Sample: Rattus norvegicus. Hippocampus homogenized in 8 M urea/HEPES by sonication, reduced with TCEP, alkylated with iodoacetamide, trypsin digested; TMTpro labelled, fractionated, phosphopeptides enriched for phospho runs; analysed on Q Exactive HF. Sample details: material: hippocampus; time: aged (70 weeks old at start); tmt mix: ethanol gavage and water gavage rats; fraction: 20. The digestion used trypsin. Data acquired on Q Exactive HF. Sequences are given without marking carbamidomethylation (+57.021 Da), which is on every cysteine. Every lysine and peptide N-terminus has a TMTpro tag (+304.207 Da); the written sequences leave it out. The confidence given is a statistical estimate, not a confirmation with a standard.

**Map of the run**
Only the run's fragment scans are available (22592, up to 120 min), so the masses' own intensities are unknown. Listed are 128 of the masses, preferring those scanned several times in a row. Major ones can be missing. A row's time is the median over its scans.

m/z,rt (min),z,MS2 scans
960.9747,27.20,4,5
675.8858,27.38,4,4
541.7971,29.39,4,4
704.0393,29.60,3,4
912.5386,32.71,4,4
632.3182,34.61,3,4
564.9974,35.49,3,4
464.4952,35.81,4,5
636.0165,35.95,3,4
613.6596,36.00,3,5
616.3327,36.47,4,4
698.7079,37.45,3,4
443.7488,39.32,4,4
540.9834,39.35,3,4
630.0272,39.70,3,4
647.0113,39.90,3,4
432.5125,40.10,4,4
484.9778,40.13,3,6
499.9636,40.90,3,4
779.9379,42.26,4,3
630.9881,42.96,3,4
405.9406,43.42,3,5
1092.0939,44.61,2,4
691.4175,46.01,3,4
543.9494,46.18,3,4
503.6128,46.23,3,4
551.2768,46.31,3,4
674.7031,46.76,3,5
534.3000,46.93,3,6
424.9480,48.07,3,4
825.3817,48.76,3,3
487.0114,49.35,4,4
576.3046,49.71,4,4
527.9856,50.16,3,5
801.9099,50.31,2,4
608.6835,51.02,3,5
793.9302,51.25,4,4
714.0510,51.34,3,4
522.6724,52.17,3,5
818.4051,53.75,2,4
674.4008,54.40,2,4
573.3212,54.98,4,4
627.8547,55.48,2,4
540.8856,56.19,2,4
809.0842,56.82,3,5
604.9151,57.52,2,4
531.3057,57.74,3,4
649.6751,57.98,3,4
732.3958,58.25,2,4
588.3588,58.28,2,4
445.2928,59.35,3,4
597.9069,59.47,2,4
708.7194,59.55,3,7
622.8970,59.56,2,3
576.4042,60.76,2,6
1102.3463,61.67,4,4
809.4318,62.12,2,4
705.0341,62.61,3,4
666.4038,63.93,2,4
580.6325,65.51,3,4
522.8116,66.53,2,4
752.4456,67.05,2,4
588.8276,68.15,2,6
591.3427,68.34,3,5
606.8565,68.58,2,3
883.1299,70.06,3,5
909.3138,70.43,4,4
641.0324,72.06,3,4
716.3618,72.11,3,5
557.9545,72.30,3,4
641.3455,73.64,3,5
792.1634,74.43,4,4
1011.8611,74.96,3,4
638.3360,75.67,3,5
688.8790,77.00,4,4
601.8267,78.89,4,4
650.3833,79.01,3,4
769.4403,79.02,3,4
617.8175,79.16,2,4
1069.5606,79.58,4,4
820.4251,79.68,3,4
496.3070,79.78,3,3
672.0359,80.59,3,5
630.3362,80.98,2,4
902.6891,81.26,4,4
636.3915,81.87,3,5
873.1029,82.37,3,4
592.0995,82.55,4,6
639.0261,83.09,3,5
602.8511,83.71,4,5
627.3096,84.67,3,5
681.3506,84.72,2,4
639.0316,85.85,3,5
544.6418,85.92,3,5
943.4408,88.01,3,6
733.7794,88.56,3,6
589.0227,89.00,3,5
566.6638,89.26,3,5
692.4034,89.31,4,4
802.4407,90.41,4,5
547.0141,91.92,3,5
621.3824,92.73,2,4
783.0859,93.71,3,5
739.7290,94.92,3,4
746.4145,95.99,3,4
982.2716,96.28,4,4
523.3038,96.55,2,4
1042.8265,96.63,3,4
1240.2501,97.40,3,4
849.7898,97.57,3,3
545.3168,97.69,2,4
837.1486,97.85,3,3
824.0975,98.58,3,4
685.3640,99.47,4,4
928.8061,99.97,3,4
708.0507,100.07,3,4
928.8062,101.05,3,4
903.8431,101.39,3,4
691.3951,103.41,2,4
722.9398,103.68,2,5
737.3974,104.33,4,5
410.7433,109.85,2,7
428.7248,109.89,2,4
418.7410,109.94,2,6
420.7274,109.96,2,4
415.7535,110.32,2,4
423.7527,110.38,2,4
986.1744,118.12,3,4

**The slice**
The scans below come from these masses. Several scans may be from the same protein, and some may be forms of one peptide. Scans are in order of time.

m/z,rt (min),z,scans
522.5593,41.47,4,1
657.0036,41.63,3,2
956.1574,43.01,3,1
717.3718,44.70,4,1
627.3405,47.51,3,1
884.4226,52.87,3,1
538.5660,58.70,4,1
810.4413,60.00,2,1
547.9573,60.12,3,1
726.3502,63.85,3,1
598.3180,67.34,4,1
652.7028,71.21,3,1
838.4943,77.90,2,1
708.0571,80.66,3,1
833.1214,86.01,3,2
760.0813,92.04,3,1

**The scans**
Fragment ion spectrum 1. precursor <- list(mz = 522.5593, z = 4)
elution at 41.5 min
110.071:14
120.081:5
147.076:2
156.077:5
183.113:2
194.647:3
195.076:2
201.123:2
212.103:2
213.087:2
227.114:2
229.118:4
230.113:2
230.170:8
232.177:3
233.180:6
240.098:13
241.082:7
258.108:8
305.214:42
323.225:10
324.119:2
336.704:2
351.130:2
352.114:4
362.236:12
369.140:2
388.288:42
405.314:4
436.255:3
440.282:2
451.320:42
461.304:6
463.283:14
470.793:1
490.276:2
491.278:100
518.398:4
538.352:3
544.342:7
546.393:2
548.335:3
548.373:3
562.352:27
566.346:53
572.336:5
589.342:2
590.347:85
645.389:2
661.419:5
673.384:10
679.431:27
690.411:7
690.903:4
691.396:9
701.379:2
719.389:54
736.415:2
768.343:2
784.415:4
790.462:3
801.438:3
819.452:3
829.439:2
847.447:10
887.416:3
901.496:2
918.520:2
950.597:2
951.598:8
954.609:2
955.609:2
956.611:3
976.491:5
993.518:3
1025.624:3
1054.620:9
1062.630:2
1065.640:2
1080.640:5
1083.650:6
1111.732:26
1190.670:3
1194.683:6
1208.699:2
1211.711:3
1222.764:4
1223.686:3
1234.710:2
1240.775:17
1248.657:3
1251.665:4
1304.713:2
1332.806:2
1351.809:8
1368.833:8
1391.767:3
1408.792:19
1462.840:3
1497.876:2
Peaks accounted for:
y_1 +K	451.32
y_2 +D	566.35
y_3 +L	679.43
y_4 +K	1111.73
y_5 +E	1240.78
y_6 +Q	1368.83
y_7 +E	1497.88
b_1 +G	362.24
b_2 +E	491.28
b_3 +V	590.35
b_4 +E	719.39
b_5 +Q	847.45
b_6 +E	976.49
b_7 +K	1408.79
y_2-18	548.34
y_3-18	661.42
y_5-18	1222.76
y_6-17	1351.81
y_8-17^2	790.46
b_3-18	572.34
b_4-18	701.38
b_5-18	829.44
b_7-17	1391.77
a_2	463.28
a_3	562.35
a_4	691.40
a_5	819.45
int EV-28	201.12
int EV	229.12
int EQ-28	230.11
int EQ-18	240.10
int EQ	258.11
int KL-28	518.40
int KL	546.39
int QEK	690.41
tag ion	305.21
Peptide: GEVEQEKLDK
Confidence in the match: confident, 99%
Protein: Plasma membrane calcium-transporting ATPase 4 (Atp2b4, Q64542)

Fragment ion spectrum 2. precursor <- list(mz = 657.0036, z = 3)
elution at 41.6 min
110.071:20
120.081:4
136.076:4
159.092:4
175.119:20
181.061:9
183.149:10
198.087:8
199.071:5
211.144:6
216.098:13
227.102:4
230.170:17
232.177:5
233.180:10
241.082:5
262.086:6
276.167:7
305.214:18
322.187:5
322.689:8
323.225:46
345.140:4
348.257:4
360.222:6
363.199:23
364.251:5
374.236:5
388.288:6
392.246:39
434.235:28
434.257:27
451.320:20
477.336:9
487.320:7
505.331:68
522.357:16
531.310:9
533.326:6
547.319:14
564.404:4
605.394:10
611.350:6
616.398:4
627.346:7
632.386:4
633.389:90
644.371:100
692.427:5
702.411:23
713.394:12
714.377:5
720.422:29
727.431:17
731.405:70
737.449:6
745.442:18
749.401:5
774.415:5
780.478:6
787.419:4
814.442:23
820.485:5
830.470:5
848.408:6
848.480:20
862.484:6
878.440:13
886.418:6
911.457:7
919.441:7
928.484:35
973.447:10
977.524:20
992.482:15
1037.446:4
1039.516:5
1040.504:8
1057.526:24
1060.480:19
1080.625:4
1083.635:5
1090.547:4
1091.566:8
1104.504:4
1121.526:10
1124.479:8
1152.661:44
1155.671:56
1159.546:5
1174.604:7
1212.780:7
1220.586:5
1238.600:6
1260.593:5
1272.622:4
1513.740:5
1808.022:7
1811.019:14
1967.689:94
Peaks accounted for:
y_1 +R	175.12
y_2 +T	276.17
y_3 +S	363.20
y_4 +A	434.24
y_5 +L	547.32
y_6 +P	644.37
y_6^2	322.69
y_7 +S	731.41
y_8 +M[Oxidation]	878.44
y_9 +N	992.48
y_10 +E	1121.53
b_1 +S	392.25
b_2 +L	505.33
b_3 +Q	633.39
b_4 +S	720.42
b_5 +Q	848.48
b_6 +E	977.52
b_7 +N	1091.57
b_8 +M[Oxidation]	1238.60
y_6-17	627.35
y_7-18	713.39
y_7-17	714.38
y_8-64	814.44
y_9-64	928.48
y_10-64	1057.53
y_10-17	1104.50
y_12-64	1272.62
b_2-18	487.32
b_4-18	702.41
b_5-18	830.47
b_8-64	1174.60
b_8-18	1220.59
a_1	364.25
a_2	477.34
a_3	605.39
a_4	692.43
a_5	820.49
int PL-28	183.15
int QS-18	198.09
int PL	211.14
int QS	216.10
int NM[Oxidation]	262.09
int SQE	345.14
tag ion	305.21
Peptide: SLQSQENM[Oxidation]SPLASTR
Confidence in the match: confident, 99%
Protein: Endonuclease domain containing 1 (Endod1, D3ZIP8)

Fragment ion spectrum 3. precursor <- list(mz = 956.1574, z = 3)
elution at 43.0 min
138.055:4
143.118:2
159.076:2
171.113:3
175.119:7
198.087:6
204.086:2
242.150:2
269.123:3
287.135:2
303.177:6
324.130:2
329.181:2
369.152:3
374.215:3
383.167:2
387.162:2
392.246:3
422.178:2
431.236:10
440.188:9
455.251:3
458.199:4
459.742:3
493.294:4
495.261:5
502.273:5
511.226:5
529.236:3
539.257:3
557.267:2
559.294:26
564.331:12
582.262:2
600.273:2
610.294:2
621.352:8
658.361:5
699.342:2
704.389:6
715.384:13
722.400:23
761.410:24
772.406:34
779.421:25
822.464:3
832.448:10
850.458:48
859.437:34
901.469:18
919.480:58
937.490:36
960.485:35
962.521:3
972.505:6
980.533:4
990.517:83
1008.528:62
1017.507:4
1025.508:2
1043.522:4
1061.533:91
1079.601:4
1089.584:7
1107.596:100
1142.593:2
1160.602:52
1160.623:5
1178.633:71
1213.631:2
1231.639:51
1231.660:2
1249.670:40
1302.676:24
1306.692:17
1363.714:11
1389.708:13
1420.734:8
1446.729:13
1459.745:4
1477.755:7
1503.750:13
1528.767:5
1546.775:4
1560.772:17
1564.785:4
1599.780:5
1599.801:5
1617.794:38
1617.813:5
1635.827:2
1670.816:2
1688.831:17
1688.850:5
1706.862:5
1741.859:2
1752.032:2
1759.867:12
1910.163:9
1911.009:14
Peaks accounted for:
y_1 +R	175.12
y_3 +GA	303.18
y_4 +A	374.22
y_5 +G	431.24
y_6 +A	502.27
y_7 +G	559.29
y_8 +V	658.36
y_9 +G	715.38
y_10 +G	772.41
y_11 +S	859.44
y_12 +T	960.49
y_13 +T	1061.53
y_14 +V	1160.60
y_15 +A	1231.64
y_16 +A	1302.68
y_17 +S	1389.71
y_18 +G	1446.73
y_19 +G	1503.75
y_20 +G	1560.77
y_21 +G	1617.79
y_22 +A	1688.83
y_23 +A	1759.87
b_1 +S	392.25
b_2 +T	493.29
b_3 +A	564.33
b_4 +G	621.35
b_5 +T	722.40
b_6 +G	779.42
b_7 +A	850.46
b_8 +S	937.49
b_9 +A	1008.53
b_10 +V	1107.60
b_11 +A	1178.63
b_12 +A	1249.67
b_13 +G	1306.69
b_14 +G	1363.71
b_15 +G	1420.73
b_16 +G	1477.76
b_17 +S	1564.79
b_18 +A	1635.83
b_19 +A	1706.86
y_13-18	1043.52
y_14-18	1142.59
y_15-18	1213.63
y_21-18	1599.78
y_22-18	1670.82
y_23-18	1741.86
b_5-18	704.39
b_6-18	761.41
b_7-18	832.45
b_8-18	919.48
b_9-18	990.52
b_10-18	1089.58
b_11-18	1160.62
b_12-18	1231.66
b_16-18	1459.75
b_17-18	1546.78
b_18-18	1617.81
b_19-18	1688.85
a_7	822.46
a_9	980.53
a_10	1079.60
int AV-28	143.12
int GT	159.08
int AV	171.11
int AVA	242.15
int AGTG	287.14
int ASAV	329.18
Peptide: STAGTGASAVAAGGGGSAAVTTSGGVGAGAGAR
Confidence in the match: confident, 99%
Protein: Arf-GAP with GTPase, ANK repeat and PH domain-containing protein 2 (Agap2, Q8CGU4)

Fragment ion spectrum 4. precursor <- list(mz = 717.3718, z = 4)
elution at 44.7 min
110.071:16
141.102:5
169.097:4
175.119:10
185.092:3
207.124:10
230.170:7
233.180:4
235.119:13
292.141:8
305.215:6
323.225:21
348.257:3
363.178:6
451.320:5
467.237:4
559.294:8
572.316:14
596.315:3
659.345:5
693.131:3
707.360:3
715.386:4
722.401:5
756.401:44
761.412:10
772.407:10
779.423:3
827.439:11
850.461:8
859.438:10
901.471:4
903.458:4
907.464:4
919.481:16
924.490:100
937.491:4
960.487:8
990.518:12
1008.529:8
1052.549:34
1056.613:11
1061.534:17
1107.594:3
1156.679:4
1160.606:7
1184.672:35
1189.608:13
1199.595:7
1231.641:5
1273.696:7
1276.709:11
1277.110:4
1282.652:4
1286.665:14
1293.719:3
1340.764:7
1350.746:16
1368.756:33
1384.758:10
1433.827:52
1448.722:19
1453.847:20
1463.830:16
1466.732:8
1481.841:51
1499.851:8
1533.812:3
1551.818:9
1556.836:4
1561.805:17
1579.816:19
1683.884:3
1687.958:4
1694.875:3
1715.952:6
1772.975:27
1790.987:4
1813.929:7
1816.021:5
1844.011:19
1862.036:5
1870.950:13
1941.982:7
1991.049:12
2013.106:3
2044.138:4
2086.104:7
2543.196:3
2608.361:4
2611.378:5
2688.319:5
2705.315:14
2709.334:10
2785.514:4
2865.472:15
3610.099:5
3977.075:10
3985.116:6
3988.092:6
Same neutral mass as scan 3, at another charge, but 2 min later. Recurring here: scan 3's y_7, y_9, y_10, y_11, y_12, y_13, y_14 and y_15.
Peaks accounted for:
y_1 +R	175.12
y_7	559.29
y_9 +GV	715.39
y_10 +G	772.41
y_11 +S	859.44
y_12 +T	960.49
y_13 +T	1061.53
y_14 +V	1160.61
y_15 +A	1231.64
b_5	722.40
b_6 +G	779.42
b_7 +A	850.46
b_8 +S	937.49
b_9 +A	1008.53
b_10 +V	1107.59
b_6-18	761.41
b_8-18	919.48
b_9-18	990.52
tag ion	305.22
Peptide: STAGTGASAVAAGGGGSAAVTTSGGVGAGAGAR
Confidence in the match: probable, 90%
Protein: Arf-GAP with GTPase, ANK repeat and PH domain-containing protein 2 (Agap2, Q8CGU4)

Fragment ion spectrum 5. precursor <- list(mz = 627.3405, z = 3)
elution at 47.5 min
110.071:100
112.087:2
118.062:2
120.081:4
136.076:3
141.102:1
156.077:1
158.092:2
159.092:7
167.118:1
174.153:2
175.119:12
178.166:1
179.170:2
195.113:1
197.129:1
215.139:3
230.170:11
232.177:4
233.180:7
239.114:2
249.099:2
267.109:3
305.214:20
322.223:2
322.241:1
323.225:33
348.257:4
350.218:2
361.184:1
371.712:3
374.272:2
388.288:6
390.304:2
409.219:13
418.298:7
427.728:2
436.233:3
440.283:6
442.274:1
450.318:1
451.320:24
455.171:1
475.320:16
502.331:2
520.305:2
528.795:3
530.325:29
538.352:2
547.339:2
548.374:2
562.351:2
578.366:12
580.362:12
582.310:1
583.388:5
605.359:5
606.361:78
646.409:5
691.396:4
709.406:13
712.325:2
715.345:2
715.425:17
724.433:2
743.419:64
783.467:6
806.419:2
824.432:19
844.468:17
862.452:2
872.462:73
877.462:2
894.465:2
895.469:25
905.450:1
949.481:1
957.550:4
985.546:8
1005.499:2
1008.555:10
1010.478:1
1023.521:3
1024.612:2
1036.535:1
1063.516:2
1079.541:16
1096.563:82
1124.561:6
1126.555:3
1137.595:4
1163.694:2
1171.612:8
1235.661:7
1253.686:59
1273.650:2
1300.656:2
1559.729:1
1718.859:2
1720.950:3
Peaks accounted for:
y_1 +K	451.32
y_2 +E	580.36
y_3 +E	709.41
y_4 +D	824.43
y_5 +A	895.47
y_6 +I	1008.56
y_7 +E	1137.60
b_1 +L	418.30
b_2 +G	475.32
b_3 +M	606.36
b_4 +H	743.42
b_5 +E	872.46
b_6 +I	985.55
b_7^2 +A	528.80
b_8 +D	1171.61
b_9 +E	1300.66
b_10^2 +E	715.35
y_2-18	562.35
y_3-18	691.40
y_4-18	806.42
y_5-18	877.46
b_5-18^2	427.73
a_1	390.30
a_3	578.37
a_4	715.43
a_5	844.47
a_6	957.55
int HE-28	239.11
int HE-18	249.10
int HE	267.11
int GMHE	455.17
imm(H)	110.07
tag ion	305.21
Peptide: LGMHEIADEEK
Confidence in the match: confident, 99%
Protein: Ecm29 proteasome adaptor and scaffold (Ecpas, A0A8I6A123)

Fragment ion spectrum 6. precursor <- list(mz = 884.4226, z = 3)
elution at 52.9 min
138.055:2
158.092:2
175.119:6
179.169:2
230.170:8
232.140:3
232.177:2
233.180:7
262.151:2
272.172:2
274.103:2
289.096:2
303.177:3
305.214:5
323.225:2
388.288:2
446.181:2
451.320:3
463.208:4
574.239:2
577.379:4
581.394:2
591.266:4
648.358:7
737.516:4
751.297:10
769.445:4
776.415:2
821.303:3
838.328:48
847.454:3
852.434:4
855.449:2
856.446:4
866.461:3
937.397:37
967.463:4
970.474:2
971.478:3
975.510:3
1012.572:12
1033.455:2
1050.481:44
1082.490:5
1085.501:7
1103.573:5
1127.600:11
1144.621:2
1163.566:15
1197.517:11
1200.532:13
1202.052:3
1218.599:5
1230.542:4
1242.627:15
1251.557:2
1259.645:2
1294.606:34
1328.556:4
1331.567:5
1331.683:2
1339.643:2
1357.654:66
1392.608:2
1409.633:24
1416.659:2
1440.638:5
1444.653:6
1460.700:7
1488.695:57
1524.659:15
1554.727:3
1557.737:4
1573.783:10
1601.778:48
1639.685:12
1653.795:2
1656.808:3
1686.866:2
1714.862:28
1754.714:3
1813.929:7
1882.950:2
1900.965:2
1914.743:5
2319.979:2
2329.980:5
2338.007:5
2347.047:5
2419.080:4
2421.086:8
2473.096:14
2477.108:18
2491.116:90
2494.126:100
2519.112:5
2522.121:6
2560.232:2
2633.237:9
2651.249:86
Peaks accounted for:
y_1 +R	175.12
y_2 +G	232.14
y_3 +A	303.18
y_4 +C	463.21
y_5 +Q	591.27
y_6 +C	751.30
y_7 +S	838.33
y_8 +V	937.40
y_9 +L	1050.48
y_10 +I	1163.57
y_11 +M	1294.61
y_12 +D	1409.63
y_13 +D	1524.66
y_14 +D	1639.69
y_15 +D	1754.71
y_16 +C	1914.74
b_1 +K	737.52
b_3 +CD	1012.57
b_4 +D	1127.60
b_5 +D	1242.63
b_6 +D	1357.65
b_7 +M	1488.70
b_8 +I	1601.78
b_9 +L	1714.86
b_10 +V	1813.93
b_11 +S	1900.97
y_1-17	158.09
y_4-17	446.18
y_5-17	574.24
y_7-17	821.30
y_9-17	1033.46
y_12-17	1392.61
b_6-18	1339.64
b_11-18	1882.95
b_15-17^2	1202.05
a_7	1460.70
a_8	1573.78
a_9	1686.87
precursor	2651.25
int CQ	289.10
tag ion	305.21
Peptide: KCDDDDMILVSCQCAGR
Confidence in the match: confident, 99%
Protein: Nuclear receptor interacting protein 3 (Nrip3, D4A2K5)

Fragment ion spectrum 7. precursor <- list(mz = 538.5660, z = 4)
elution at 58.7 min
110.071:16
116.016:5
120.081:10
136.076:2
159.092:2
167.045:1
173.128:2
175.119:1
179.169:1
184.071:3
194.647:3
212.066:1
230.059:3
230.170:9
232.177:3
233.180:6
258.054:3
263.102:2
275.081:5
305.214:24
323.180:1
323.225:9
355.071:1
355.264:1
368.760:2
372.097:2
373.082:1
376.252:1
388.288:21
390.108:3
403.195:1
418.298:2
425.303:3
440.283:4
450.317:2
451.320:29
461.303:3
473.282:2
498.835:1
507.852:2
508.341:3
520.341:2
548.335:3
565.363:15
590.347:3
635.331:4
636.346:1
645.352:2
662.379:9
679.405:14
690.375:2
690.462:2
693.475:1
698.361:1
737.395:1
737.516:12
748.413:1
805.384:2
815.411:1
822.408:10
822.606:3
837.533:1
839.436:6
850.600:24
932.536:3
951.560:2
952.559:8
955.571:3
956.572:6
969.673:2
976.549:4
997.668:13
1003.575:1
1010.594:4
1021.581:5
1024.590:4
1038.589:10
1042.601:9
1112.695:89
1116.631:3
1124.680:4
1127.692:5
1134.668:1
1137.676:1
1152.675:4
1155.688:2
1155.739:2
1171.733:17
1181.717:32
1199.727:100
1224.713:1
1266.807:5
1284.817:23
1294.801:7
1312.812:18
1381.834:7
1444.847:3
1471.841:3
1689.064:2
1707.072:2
Peaks accounted for:
y_1 +K	451.32
y_2 +N	565.36
y_3 +N	679.41
y_4 +C	839.44
b_1 +K	737.52
b_2 +L	850.60
b_3 +F	997.67
b_4 +D	1112.70
b_5 +S	1199.73
b_6 +I	1312.81
y_2-17	548.34
y_3-17	662.38
y_4-17	822.41
b_5-18	1181.72
b_6-18	1294.80
a_2	822.61
a_3	969.67
a_5	1171.73
a_6	1284.82
int FD	263.10
int CN	275.08
imm(F)	120.08
tag ion	305.21
Peptide: KLFDSICNNK
Confidence in the match: confident, 99%
Protein: Guanine nucleotide-binding protein G(i) subunit alpha-1 (Gnai1, P10824) (or a close relative)

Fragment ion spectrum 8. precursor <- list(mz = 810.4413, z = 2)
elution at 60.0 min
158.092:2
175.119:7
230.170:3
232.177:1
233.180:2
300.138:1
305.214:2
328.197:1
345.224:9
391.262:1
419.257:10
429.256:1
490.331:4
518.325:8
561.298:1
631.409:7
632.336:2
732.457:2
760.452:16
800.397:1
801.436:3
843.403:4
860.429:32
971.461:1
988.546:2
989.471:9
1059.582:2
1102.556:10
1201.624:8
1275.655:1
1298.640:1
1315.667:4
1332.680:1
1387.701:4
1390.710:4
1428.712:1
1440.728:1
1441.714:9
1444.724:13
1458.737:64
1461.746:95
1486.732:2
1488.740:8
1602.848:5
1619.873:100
Peaks accounted for:
y_1 +R	175.12
y_3 +GL	345.22
y_5 +SE	561.30
y_6 +A	632.34
y_8 +PM	860.43
y_9 +E	989.47
y_10 +I	1102.56
y_11 +V	1201.62
b_1 +N	419.26
b_2 +V	518.33
b_3 +I	631.41
b_4 +E	760.45
b_6 +PM	988.55
b_7 +A	1059.58
b_9 +SE	1275.66
b_10 +G	1332.68
y_1-17	158.09
y_3-17	328.20
y_8-17	843.40
y_9-18	971.46
a_1	391.26
a_2	490.33
a_4	732.46
precursor-18^2	801.44
precursor	1619.87
int PMA	300.14
tag ion	305.21
Peptide: NVIEPMASEGLR
Confidence in the match: confident, 99%
Protein: Plasma membrane calcium-transporting ATPase 4 (Atp2b4, Q64542)

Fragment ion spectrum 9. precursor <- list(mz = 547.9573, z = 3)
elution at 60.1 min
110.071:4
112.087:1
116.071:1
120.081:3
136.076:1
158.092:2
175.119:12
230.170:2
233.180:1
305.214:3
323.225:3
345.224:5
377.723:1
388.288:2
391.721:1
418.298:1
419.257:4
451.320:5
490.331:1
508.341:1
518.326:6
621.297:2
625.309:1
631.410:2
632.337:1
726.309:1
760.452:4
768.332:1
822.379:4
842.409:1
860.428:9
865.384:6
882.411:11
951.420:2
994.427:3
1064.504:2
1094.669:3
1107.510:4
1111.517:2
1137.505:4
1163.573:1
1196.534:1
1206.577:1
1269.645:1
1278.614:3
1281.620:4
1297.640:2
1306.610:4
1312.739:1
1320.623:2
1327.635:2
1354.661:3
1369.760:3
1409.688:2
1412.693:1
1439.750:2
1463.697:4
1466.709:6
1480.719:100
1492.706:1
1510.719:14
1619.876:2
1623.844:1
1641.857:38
Compared with scan 8, the neutral mass is about 21.98 Da heavier. The peaks in common include scan 8's b_1, b_2, b_3, y_1, y_3, y_6 and y_8. Moved by the same mass: scan 8's b_9 to 1297.64, b_10 to 1354.66.
Peaks accounted for:
y_1 +R	175.12
y_3 +GL	345.22
y_6 +ASE	632.34
y_8 +PM	860.43
b_1 +N	419.26
b_2 +V	518.33
b_3 +I	631.41
b_9	1297.64
b_10 +G	1354.66
y_1-17	158.09
y_9-17	994.43
y_10-17	1107.51
y_11-17	1206.58
a_2	490.33
a_9	1269.65
precursor	1641.86
imm(R-17)	112.09
tag ion	305.21
Peptide: NVIEPMASEGLR with a sodium ion in place of a proton (+21.982 Da) (unlocalised)
Confidence in the match: probable, 90%
Protein: Plasma membrane calcium-transporting ATPase 4 (Atp2b4, Q64542)

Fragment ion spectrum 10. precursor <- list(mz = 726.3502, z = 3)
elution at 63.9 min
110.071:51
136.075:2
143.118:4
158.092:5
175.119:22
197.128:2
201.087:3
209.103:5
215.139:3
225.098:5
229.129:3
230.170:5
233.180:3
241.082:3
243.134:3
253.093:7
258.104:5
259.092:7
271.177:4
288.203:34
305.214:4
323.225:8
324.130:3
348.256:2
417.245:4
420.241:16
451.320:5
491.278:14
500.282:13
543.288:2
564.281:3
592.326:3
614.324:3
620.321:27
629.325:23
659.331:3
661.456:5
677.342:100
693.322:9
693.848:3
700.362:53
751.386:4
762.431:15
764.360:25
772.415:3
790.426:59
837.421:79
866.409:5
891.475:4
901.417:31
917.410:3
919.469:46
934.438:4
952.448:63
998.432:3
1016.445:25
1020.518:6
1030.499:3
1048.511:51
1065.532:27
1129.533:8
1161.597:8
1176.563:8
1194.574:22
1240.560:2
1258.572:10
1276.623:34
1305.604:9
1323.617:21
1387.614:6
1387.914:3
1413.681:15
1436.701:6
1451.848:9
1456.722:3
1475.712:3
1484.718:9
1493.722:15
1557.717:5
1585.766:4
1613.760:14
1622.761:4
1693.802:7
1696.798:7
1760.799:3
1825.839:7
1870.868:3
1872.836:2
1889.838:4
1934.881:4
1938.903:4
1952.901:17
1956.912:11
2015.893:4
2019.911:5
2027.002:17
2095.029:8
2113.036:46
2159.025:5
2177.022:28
Peaks accounted for:
y_1 +R	175.12
y_2 +L	288.20
y_3 +E	417.25
y_4 +M[Oxidation]	564.28
y_5 +E	693.32
y_6 +A	764.36
y_7 +H	901.42
y_8 +D	1016.45
y_9 +I	1129.53
y_10 +E	1258.57
y_11 +E	1387.61
y_13 +GL	1557.72
b_1 +D	420.24
b_2 +A	491.28
b_3 +E	620.32
b_4 +G	677.34
b_5 +L	790.43
b_6 +E	919.47
b_7 +E	1048.51
b_8 +I	1161.60
b_9 +D	1276.62
b_10 +H	1413.68
b_11 +A	1484.72
b_12 +E	1613.76
b_13 +M[Oxidation]	1760.80
b_14 +E	1889.84
y_1-17	158.09
y_2-17	271.18
y_4-64	500.28
y_5-64	629.33
y_6-64	700.36
y_7-64	837.42
y_8-64	952.45
y_8-18	998.43
y_9-64	1065.53
y_10-64	1194.57
y_10-18	1240.56
y_11-64	1323.62
y_12-64	1436.70
y_13-64	1493.72
y_14-64	1622.76
y_15-64	1693.80
b_4-18	659.33
b_5-18	772.42
b_7-18	1030.50
b_13-64	1696.80
b_14-64	1825.84
a_3	592.33
a_5	762.43
a_6	891.48
a_7	1020.52
a_11	1456.72
a_12	1585.77
precursor	2177.02
int AE	201.09
int HA	209.10
int LE-28	215.14
int DH-28	225.10
int EE-18	241.08
int LE	243.13
int DH	253.09
int EE	259.09
int DHA	324.13
imm(H)	110.07
tag ion	305.21
Peptide: DAEGLEEIDHAEM[Oxidation]ELR
Confidence in the match: confident, 99%
Protein: Plasma membrane calcium-transporting ATPase 4 (Atp2b4, Q64542)

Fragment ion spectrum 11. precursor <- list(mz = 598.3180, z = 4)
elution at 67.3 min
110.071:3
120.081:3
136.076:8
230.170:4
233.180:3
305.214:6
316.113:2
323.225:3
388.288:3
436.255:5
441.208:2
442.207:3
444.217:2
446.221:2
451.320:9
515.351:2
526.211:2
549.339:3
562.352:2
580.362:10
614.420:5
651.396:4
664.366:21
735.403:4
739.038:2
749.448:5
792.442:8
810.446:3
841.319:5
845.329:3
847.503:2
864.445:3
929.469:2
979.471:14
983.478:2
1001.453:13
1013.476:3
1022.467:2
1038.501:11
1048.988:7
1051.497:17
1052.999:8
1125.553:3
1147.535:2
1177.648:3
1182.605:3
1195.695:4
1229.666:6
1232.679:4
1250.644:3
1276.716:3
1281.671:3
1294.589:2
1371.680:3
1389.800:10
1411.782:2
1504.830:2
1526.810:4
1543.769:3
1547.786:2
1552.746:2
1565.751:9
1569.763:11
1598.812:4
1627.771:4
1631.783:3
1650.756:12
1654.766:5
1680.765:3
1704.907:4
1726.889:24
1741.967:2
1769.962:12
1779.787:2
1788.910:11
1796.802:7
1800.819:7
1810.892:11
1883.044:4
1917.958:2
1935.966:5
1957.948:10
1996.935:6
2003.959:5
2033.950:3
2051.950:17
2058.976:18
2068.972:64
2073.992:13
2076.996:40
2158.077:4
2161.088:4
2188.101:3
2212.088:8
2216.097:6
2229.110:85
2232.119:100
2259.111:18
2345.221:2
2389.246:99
Peaks accounted for:
y_1 +K	451.32
y_2 +E	580.36
y_4 +PD	792.44
y_8	1177.65
y_9 +V	1276.72
y_10 +I	1389.80
y_11 +D[Cation:Na]	1526.81
y_13 +AE	1726.89
b_1 +M	436.26
b_2 +L	549.34
b_3 +D	664.37
b_4 +A	735.40
b_5 +E	864.45
b_6 +D[Cation:Na]	1001.45
b_10	1371.68
b_12 +AR	1598.81
b_14 +PD	1810.89
y_2-18	562.35
tag ion	305.21
Peptide: MLDAEDIVGTARPDEK, carrying a sodium ion in place of a proton (+21.982 Da) at an undetermined site
Confidence in the match: possible, 40%
Protein: Alpha-actinin-1 (Actn1, Q9Z1P2), if the peptide is right

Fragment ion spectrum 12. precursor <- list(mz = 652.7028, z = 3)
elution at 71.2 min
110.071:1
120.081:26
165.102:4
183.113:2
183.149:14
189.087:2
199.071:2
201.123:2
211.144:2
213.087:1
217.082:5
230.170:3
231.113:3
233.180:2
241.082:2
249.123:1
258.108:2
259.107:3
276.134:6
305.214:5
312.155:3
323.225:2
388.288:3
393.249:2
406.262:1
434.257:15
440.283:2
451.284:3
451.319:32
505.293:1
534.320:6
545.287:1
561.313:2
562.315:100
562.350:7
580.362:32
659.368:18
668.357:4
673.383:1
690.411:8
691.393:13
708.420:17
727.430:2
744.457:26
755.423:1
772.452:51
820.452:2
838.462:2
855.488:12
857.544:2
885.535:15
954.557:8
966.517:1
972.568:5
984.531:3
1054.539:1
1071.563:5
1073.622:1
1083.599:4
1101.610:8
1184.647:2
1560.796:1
Peaks accounted for:
y_1 +K	451.32
y_2 +E	580.36
y_3 +Q	708.42
y_4 +F	855.49
y_5 +E	984.53
y_6 +S	1071.56
y_7 +L	1184.65
b_1 +E	434.26
b_2 +Q	562.32
b_3 +P	659.37
b_4 +I	772.45
b_5 +L	885.54
b_6 +S	972.57
b_7 +E	1101.61
y_2-18	562.35
y_3-18	690.41
y_3-17	691.39
y_4-17	838.46
y_5-18	966.52
y_6-17	1054.54
b_2-17	545.29
b_4-17	755.42
b_6-18	954.56
b_7-18	1083.60
a_1	406.26
a_2	534.32
a_4	744.46
a_5	857.54
a_7	1073.62
int LS-18	183.11
int PI-28	183.15
int SE-28	189.09
int SE-18	199.07
int LS	201.12
int PI	211.14
int SE	217.08
int QE	258.11
int FQ	276.13
imm(F)	120.08
tag ion	305.21
Peptide: EQPILSEFQEK
Confidence in the match: confident, 99%
Protein: Serine protease inhibitor A3K (Serpina3k, P05545) (or a close relative)

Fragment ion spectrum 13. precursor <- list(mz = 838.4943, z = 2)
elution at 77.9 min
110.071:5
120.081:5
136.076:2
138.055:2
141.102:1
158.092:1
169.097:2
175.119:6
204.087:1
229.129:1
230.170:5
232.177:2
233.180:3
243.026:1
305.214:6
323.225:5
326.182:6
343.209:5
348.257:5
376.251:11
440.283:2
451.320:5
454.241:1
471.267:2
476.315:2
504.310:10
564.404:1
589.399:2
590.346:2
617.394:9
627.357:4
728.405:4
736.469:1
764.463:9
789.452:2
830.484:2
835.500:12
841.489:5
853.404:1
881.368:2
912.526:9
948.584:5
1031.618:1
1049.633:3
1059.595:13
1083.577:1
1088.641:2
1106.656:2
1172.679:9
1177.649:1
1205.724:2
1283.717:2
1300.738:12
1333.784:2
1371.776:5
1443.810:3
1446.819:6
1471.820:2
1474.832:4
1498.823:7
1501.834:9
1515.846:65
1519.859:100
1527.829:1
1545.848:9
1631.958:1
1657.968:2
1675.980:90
Peaks accounted for:
y_1 +R	175.12
y_3 +PA	343.21
y_4 +Q	471.27
y_6 +GV	627.36
y_7 +T	728.41
y_8 +L	841.49
y_9 +A	912.53
y_10 +F	1059.60
y_11 +L	1172.68
y_12 +Q	1300.74
b_1 +A	376.25
b_2 +Q	504.31
b_3 +L	617.39
b_4 +F	764.46
b_5 +A	835.50
b_6 +L	948.58
b_7 +T	1049.63
b_8 +G	1106.66
b_9 +V	1205.72
b_10 +Q	1333.78
y_1-17	158.09
y_2-17	229.13
y_3-17	326.18
y_4-17	454.24
y_12-17	1283.72
b_7-18	1031.62
b_8-18	1088.64
a_1	348.26
a_2	476.32
a_3	589.40
a_4	736.47
precursor	1675.98
imm(F)	120.08
tag ion	305.21
Peptide: AQLFALTGVQPAR
Confidence in the match: confident, 99%
Protein: Ubiquitin carboxyl-terminal hydrolase (Usp14, Q5U2N2)

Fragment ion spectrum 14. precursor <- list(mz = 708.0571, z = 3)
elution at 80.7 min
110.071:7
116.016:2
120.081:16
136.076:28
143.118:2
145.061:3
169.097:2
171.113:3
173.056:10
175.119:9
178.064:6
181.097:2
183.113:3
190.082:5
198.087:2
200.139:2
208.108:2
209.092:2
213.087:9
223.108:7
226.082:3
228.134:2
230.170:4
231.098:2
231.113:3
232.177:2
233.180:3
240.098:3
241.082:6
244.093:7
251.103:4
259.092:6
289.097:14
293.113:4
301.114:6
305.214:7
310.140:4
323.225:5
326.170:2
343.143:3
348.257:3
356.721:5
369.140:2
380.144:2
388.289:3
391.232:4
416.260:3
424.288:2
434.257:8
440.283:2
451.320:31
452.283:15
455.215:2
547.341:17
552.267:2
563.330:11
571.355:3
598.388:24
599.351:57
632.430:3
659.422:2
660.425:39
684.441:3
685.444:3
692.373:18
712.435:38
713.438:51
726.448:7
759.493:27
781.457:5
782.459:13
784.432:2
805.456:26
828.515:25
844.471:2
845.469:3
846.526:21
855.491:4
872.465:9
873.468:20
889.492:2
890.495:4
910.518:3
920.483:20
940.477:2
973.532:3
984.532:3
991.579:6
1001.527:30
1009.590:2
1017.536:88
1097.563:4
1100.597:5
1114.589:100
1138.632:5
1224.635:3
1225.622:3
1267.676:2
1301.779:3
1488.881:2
Peaks accounted for:
y_1 +K	451.32
y_2 +F	598.39
y_3 +Q	726.45
y_4 +E	855.49
y_5 +E	984.53
b_1 +E	434.26
b_2 +L	547.34
b_3 +L	660.43
b_4 +V	759.49
b_5 +S	846.53
b_6 +Y	1009.59
b_7 +E	1138.63
b_8 +E	1267.68
b_5-18	828.52
b_6-18	991.58
a_3	632.43
int SYE	380.14
imm(F)	120.08
imm(Y)	136.08
tag ion	305.21
Peptide: ELLVSYEEEQFK
Confidence in the match: confident, 99%
Protein: LAS1-like, ribosome biogenesis factor (Las1l, A0A096MJM8)

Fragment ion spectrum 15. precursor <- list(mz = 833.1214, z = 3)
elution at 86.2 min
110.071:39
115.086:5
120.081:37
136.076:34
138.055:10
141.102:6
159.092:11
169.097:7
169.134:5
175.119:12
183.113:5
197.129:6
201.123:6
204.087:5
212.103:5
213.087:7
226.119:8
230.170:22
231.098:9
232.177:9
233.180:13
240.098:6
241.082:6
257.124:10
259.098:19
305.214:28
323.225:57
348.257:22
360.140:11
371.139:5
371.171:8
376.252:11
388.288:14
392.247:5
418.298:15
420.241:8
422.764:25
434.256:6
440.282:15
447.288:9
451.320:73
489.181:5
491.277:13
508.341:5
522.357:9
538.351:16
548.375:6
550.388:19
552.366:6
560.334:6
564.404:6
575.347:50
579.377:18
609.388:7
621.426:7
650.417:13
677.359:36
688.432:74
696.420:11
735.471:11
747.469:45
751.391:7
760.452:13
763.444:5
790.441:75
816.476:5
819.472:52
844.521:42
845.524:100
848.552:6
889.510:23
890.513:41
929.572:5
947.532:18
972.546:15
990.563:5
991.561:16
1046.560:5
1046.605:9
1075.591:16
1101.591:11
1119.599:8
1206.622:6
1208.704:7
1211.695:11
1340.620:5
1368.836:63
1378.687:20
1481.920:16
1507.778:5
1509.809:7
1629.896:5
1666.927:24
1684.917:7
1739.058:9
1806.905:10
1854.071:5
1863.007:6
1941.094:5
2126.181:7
Peaks accounted for:
y_1 +K	451.32
y_2 +A	522.36
y_3 +G	579.38
y_4 +A	650.42
y_5 +P	747.47
y_6 +P	844.52
y_6^2	422.76
b_1 +D	420.24
b_2 +A	491.28
b_3 +W	677.36
b_4 +L	790.44
b_5 +V	889.51
b_6 +T	990.56
b_7 +E	1119.60
b_6-18	972.55
b_7-18	1101.59
a_1	392.25
int PAG	226.12
int TEE	360.14
int TEEE	489.18
imm(Y)	136.08
imm(W)	159.09
tag ion	305.21
Peptide: DAWLVTEEEYIPPAGAK
Confidence in the match: confident, 99%
Protein: Ecm29 proteasome adaptor and scaffold (Ecpas, A0A8I6A123)

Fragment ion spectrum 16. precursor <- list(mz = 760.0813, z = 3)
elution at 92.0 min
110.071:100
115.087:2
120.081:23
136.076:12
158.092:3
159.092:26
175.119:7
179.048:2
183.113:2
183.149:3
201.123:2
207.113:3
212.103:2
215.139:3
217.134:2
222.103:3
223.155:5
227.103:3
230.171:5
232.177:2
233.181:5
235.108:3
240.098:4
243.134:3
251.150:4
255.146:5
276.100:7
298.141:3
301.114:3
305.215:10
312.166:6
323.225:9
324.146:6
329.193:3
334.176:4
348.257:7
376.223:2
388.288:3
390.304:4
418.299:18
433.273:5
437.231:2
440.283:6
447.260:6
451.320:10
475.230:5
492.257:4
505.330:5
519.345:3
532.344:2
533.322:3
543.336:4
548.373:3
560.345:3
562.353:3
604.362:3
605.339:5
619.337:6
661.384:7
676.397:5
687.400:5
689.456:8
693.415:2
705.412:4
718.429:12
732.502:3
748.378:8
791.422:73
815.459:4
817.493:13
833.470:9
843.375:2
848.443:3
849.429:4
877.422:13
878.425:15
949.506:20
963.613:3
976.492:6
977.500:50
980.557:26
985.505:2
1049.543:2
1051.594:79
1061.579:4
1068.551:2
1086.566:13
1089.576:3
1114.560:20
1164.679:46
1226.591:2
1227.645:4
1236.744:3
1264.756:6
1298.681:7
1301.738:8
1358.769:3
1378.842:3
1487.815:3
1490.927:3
Peaks accounted for:
y_1 +R	175.12
y_3 +GP	329.19
y_4 +Y	492.26
y_5 +L	605.34
y_6 +L	718.43
y_7 +V	817.49
y_8 +Y	980.56
y_9 +A	1051.59
y_10 +I	1164.68
y_11 +H	1301.74
y_12 +W	1487.82
b_1 +L	418.30
b_2 +S	505.33
b_3 +G	562.35
b_5 +GG	676.40
b_6 +D	791.42
b_7 +W	977.50
b_8 +H	1114.56
b_9 +I	1227.65
b_10 +A	1298.68
y_1-17	158.09
y_2-17	255.15
y_3-17	312.17
y_4-17	475.23
a_1	390.30
a_7	949.51
a_8	1086.57
int AY-28	207.11
int HI-28	223.16
int AY	235.11
int HI	251.15
int WH	324.15
int AYV	334.18
int YVL	376.22
int WHI	437.23
int IAYV	447.26
imm(H)	110.07
imm(Y)	136.08
imm(W)	159.09
tag ion	305.22
Peptide: LSGGGDWHIAYVLLYGPR
Confidence in the match: confident, 99%
Protein: Ubiquitin carboxyl-terminal hydrolase (Usp14, Q5U2N2)

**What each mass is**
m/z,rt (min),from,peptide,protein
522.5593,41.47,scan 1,GEVEQEKLDK,Atp2b4
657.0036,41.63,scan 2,SLQSQENM[Oxidation]SPLASTR,Endod1
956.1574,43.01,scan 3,STAGTGASAVAAGGGGSAAVTTSGGVGAGAGAR,Agap2
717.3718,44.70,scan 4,STAGTGASAVAAGGGGSAAVTTSGGVGAGAGAR,Agap2
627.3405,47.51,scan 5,LGMHEIADEEK,Ecpas
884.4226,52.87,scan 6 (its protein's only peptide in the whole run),KCDDDDMILVSCQCAGR,Nrip3 (rests on one peptide)
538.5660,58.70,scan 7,KLFDSICNNK,Gnai1 (or a close relative)
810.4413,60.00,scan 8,NVIEPMASEGLR,Atp2b4
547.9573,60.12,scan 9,NVIEPMASEGLR with a sodium ion in place of a proton (+21.982 Da); the site is not settled,Atp2b4
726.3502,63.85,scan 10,DAEGLEEIDHAEM[Oxidation]ELR,Atp2b4
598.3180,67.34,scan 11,"MLDAEDIVGTARPDEK and a sodium ion in place of a proton (+21.982 Da), position not fixed by the fragments (only a guess)","Actn1, if the peptide is right"
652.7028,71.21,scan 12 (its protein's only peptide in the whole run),EQPILSEFQEK,Serpina3k (or a close relative) (rests on one peptide)
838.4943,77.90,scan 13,AQLFALTGVQPAR,Usp14
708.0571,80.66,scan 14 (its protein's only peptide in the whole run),ELLVSYEEEQFK,Las1l (rests on one peptide)
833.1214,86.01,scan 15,DAWLVTEEEYIPPAGAK,Ecpas
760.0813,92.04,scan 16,LSGGGDWHIAYVLLYGPR,Usp14

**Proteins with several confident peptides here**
- Scans 1, 8, 9 and 10: 3 peptides of Plasma membrane calcium-transporting ATPase 4 (Atp2b4, Q64542). These scans cover residues 625-636, 736-745 and 1072-1087 of its 1203 residues.
- Scans 5 and 15: 2 peptides of Ecm29 proteasome adaptor and scaffold (Ecpas, A0A8I6A123). These scans cover residues 957-973 and 1526-1536 of its 1884 residues.
- Scans 13 and 16: 2 peptides of Ubiquitin carboxyl-terminal hydrolase (Usp14, Q5U2N2). These scans cover residues 31-43 and 465-482 of its 493 residues.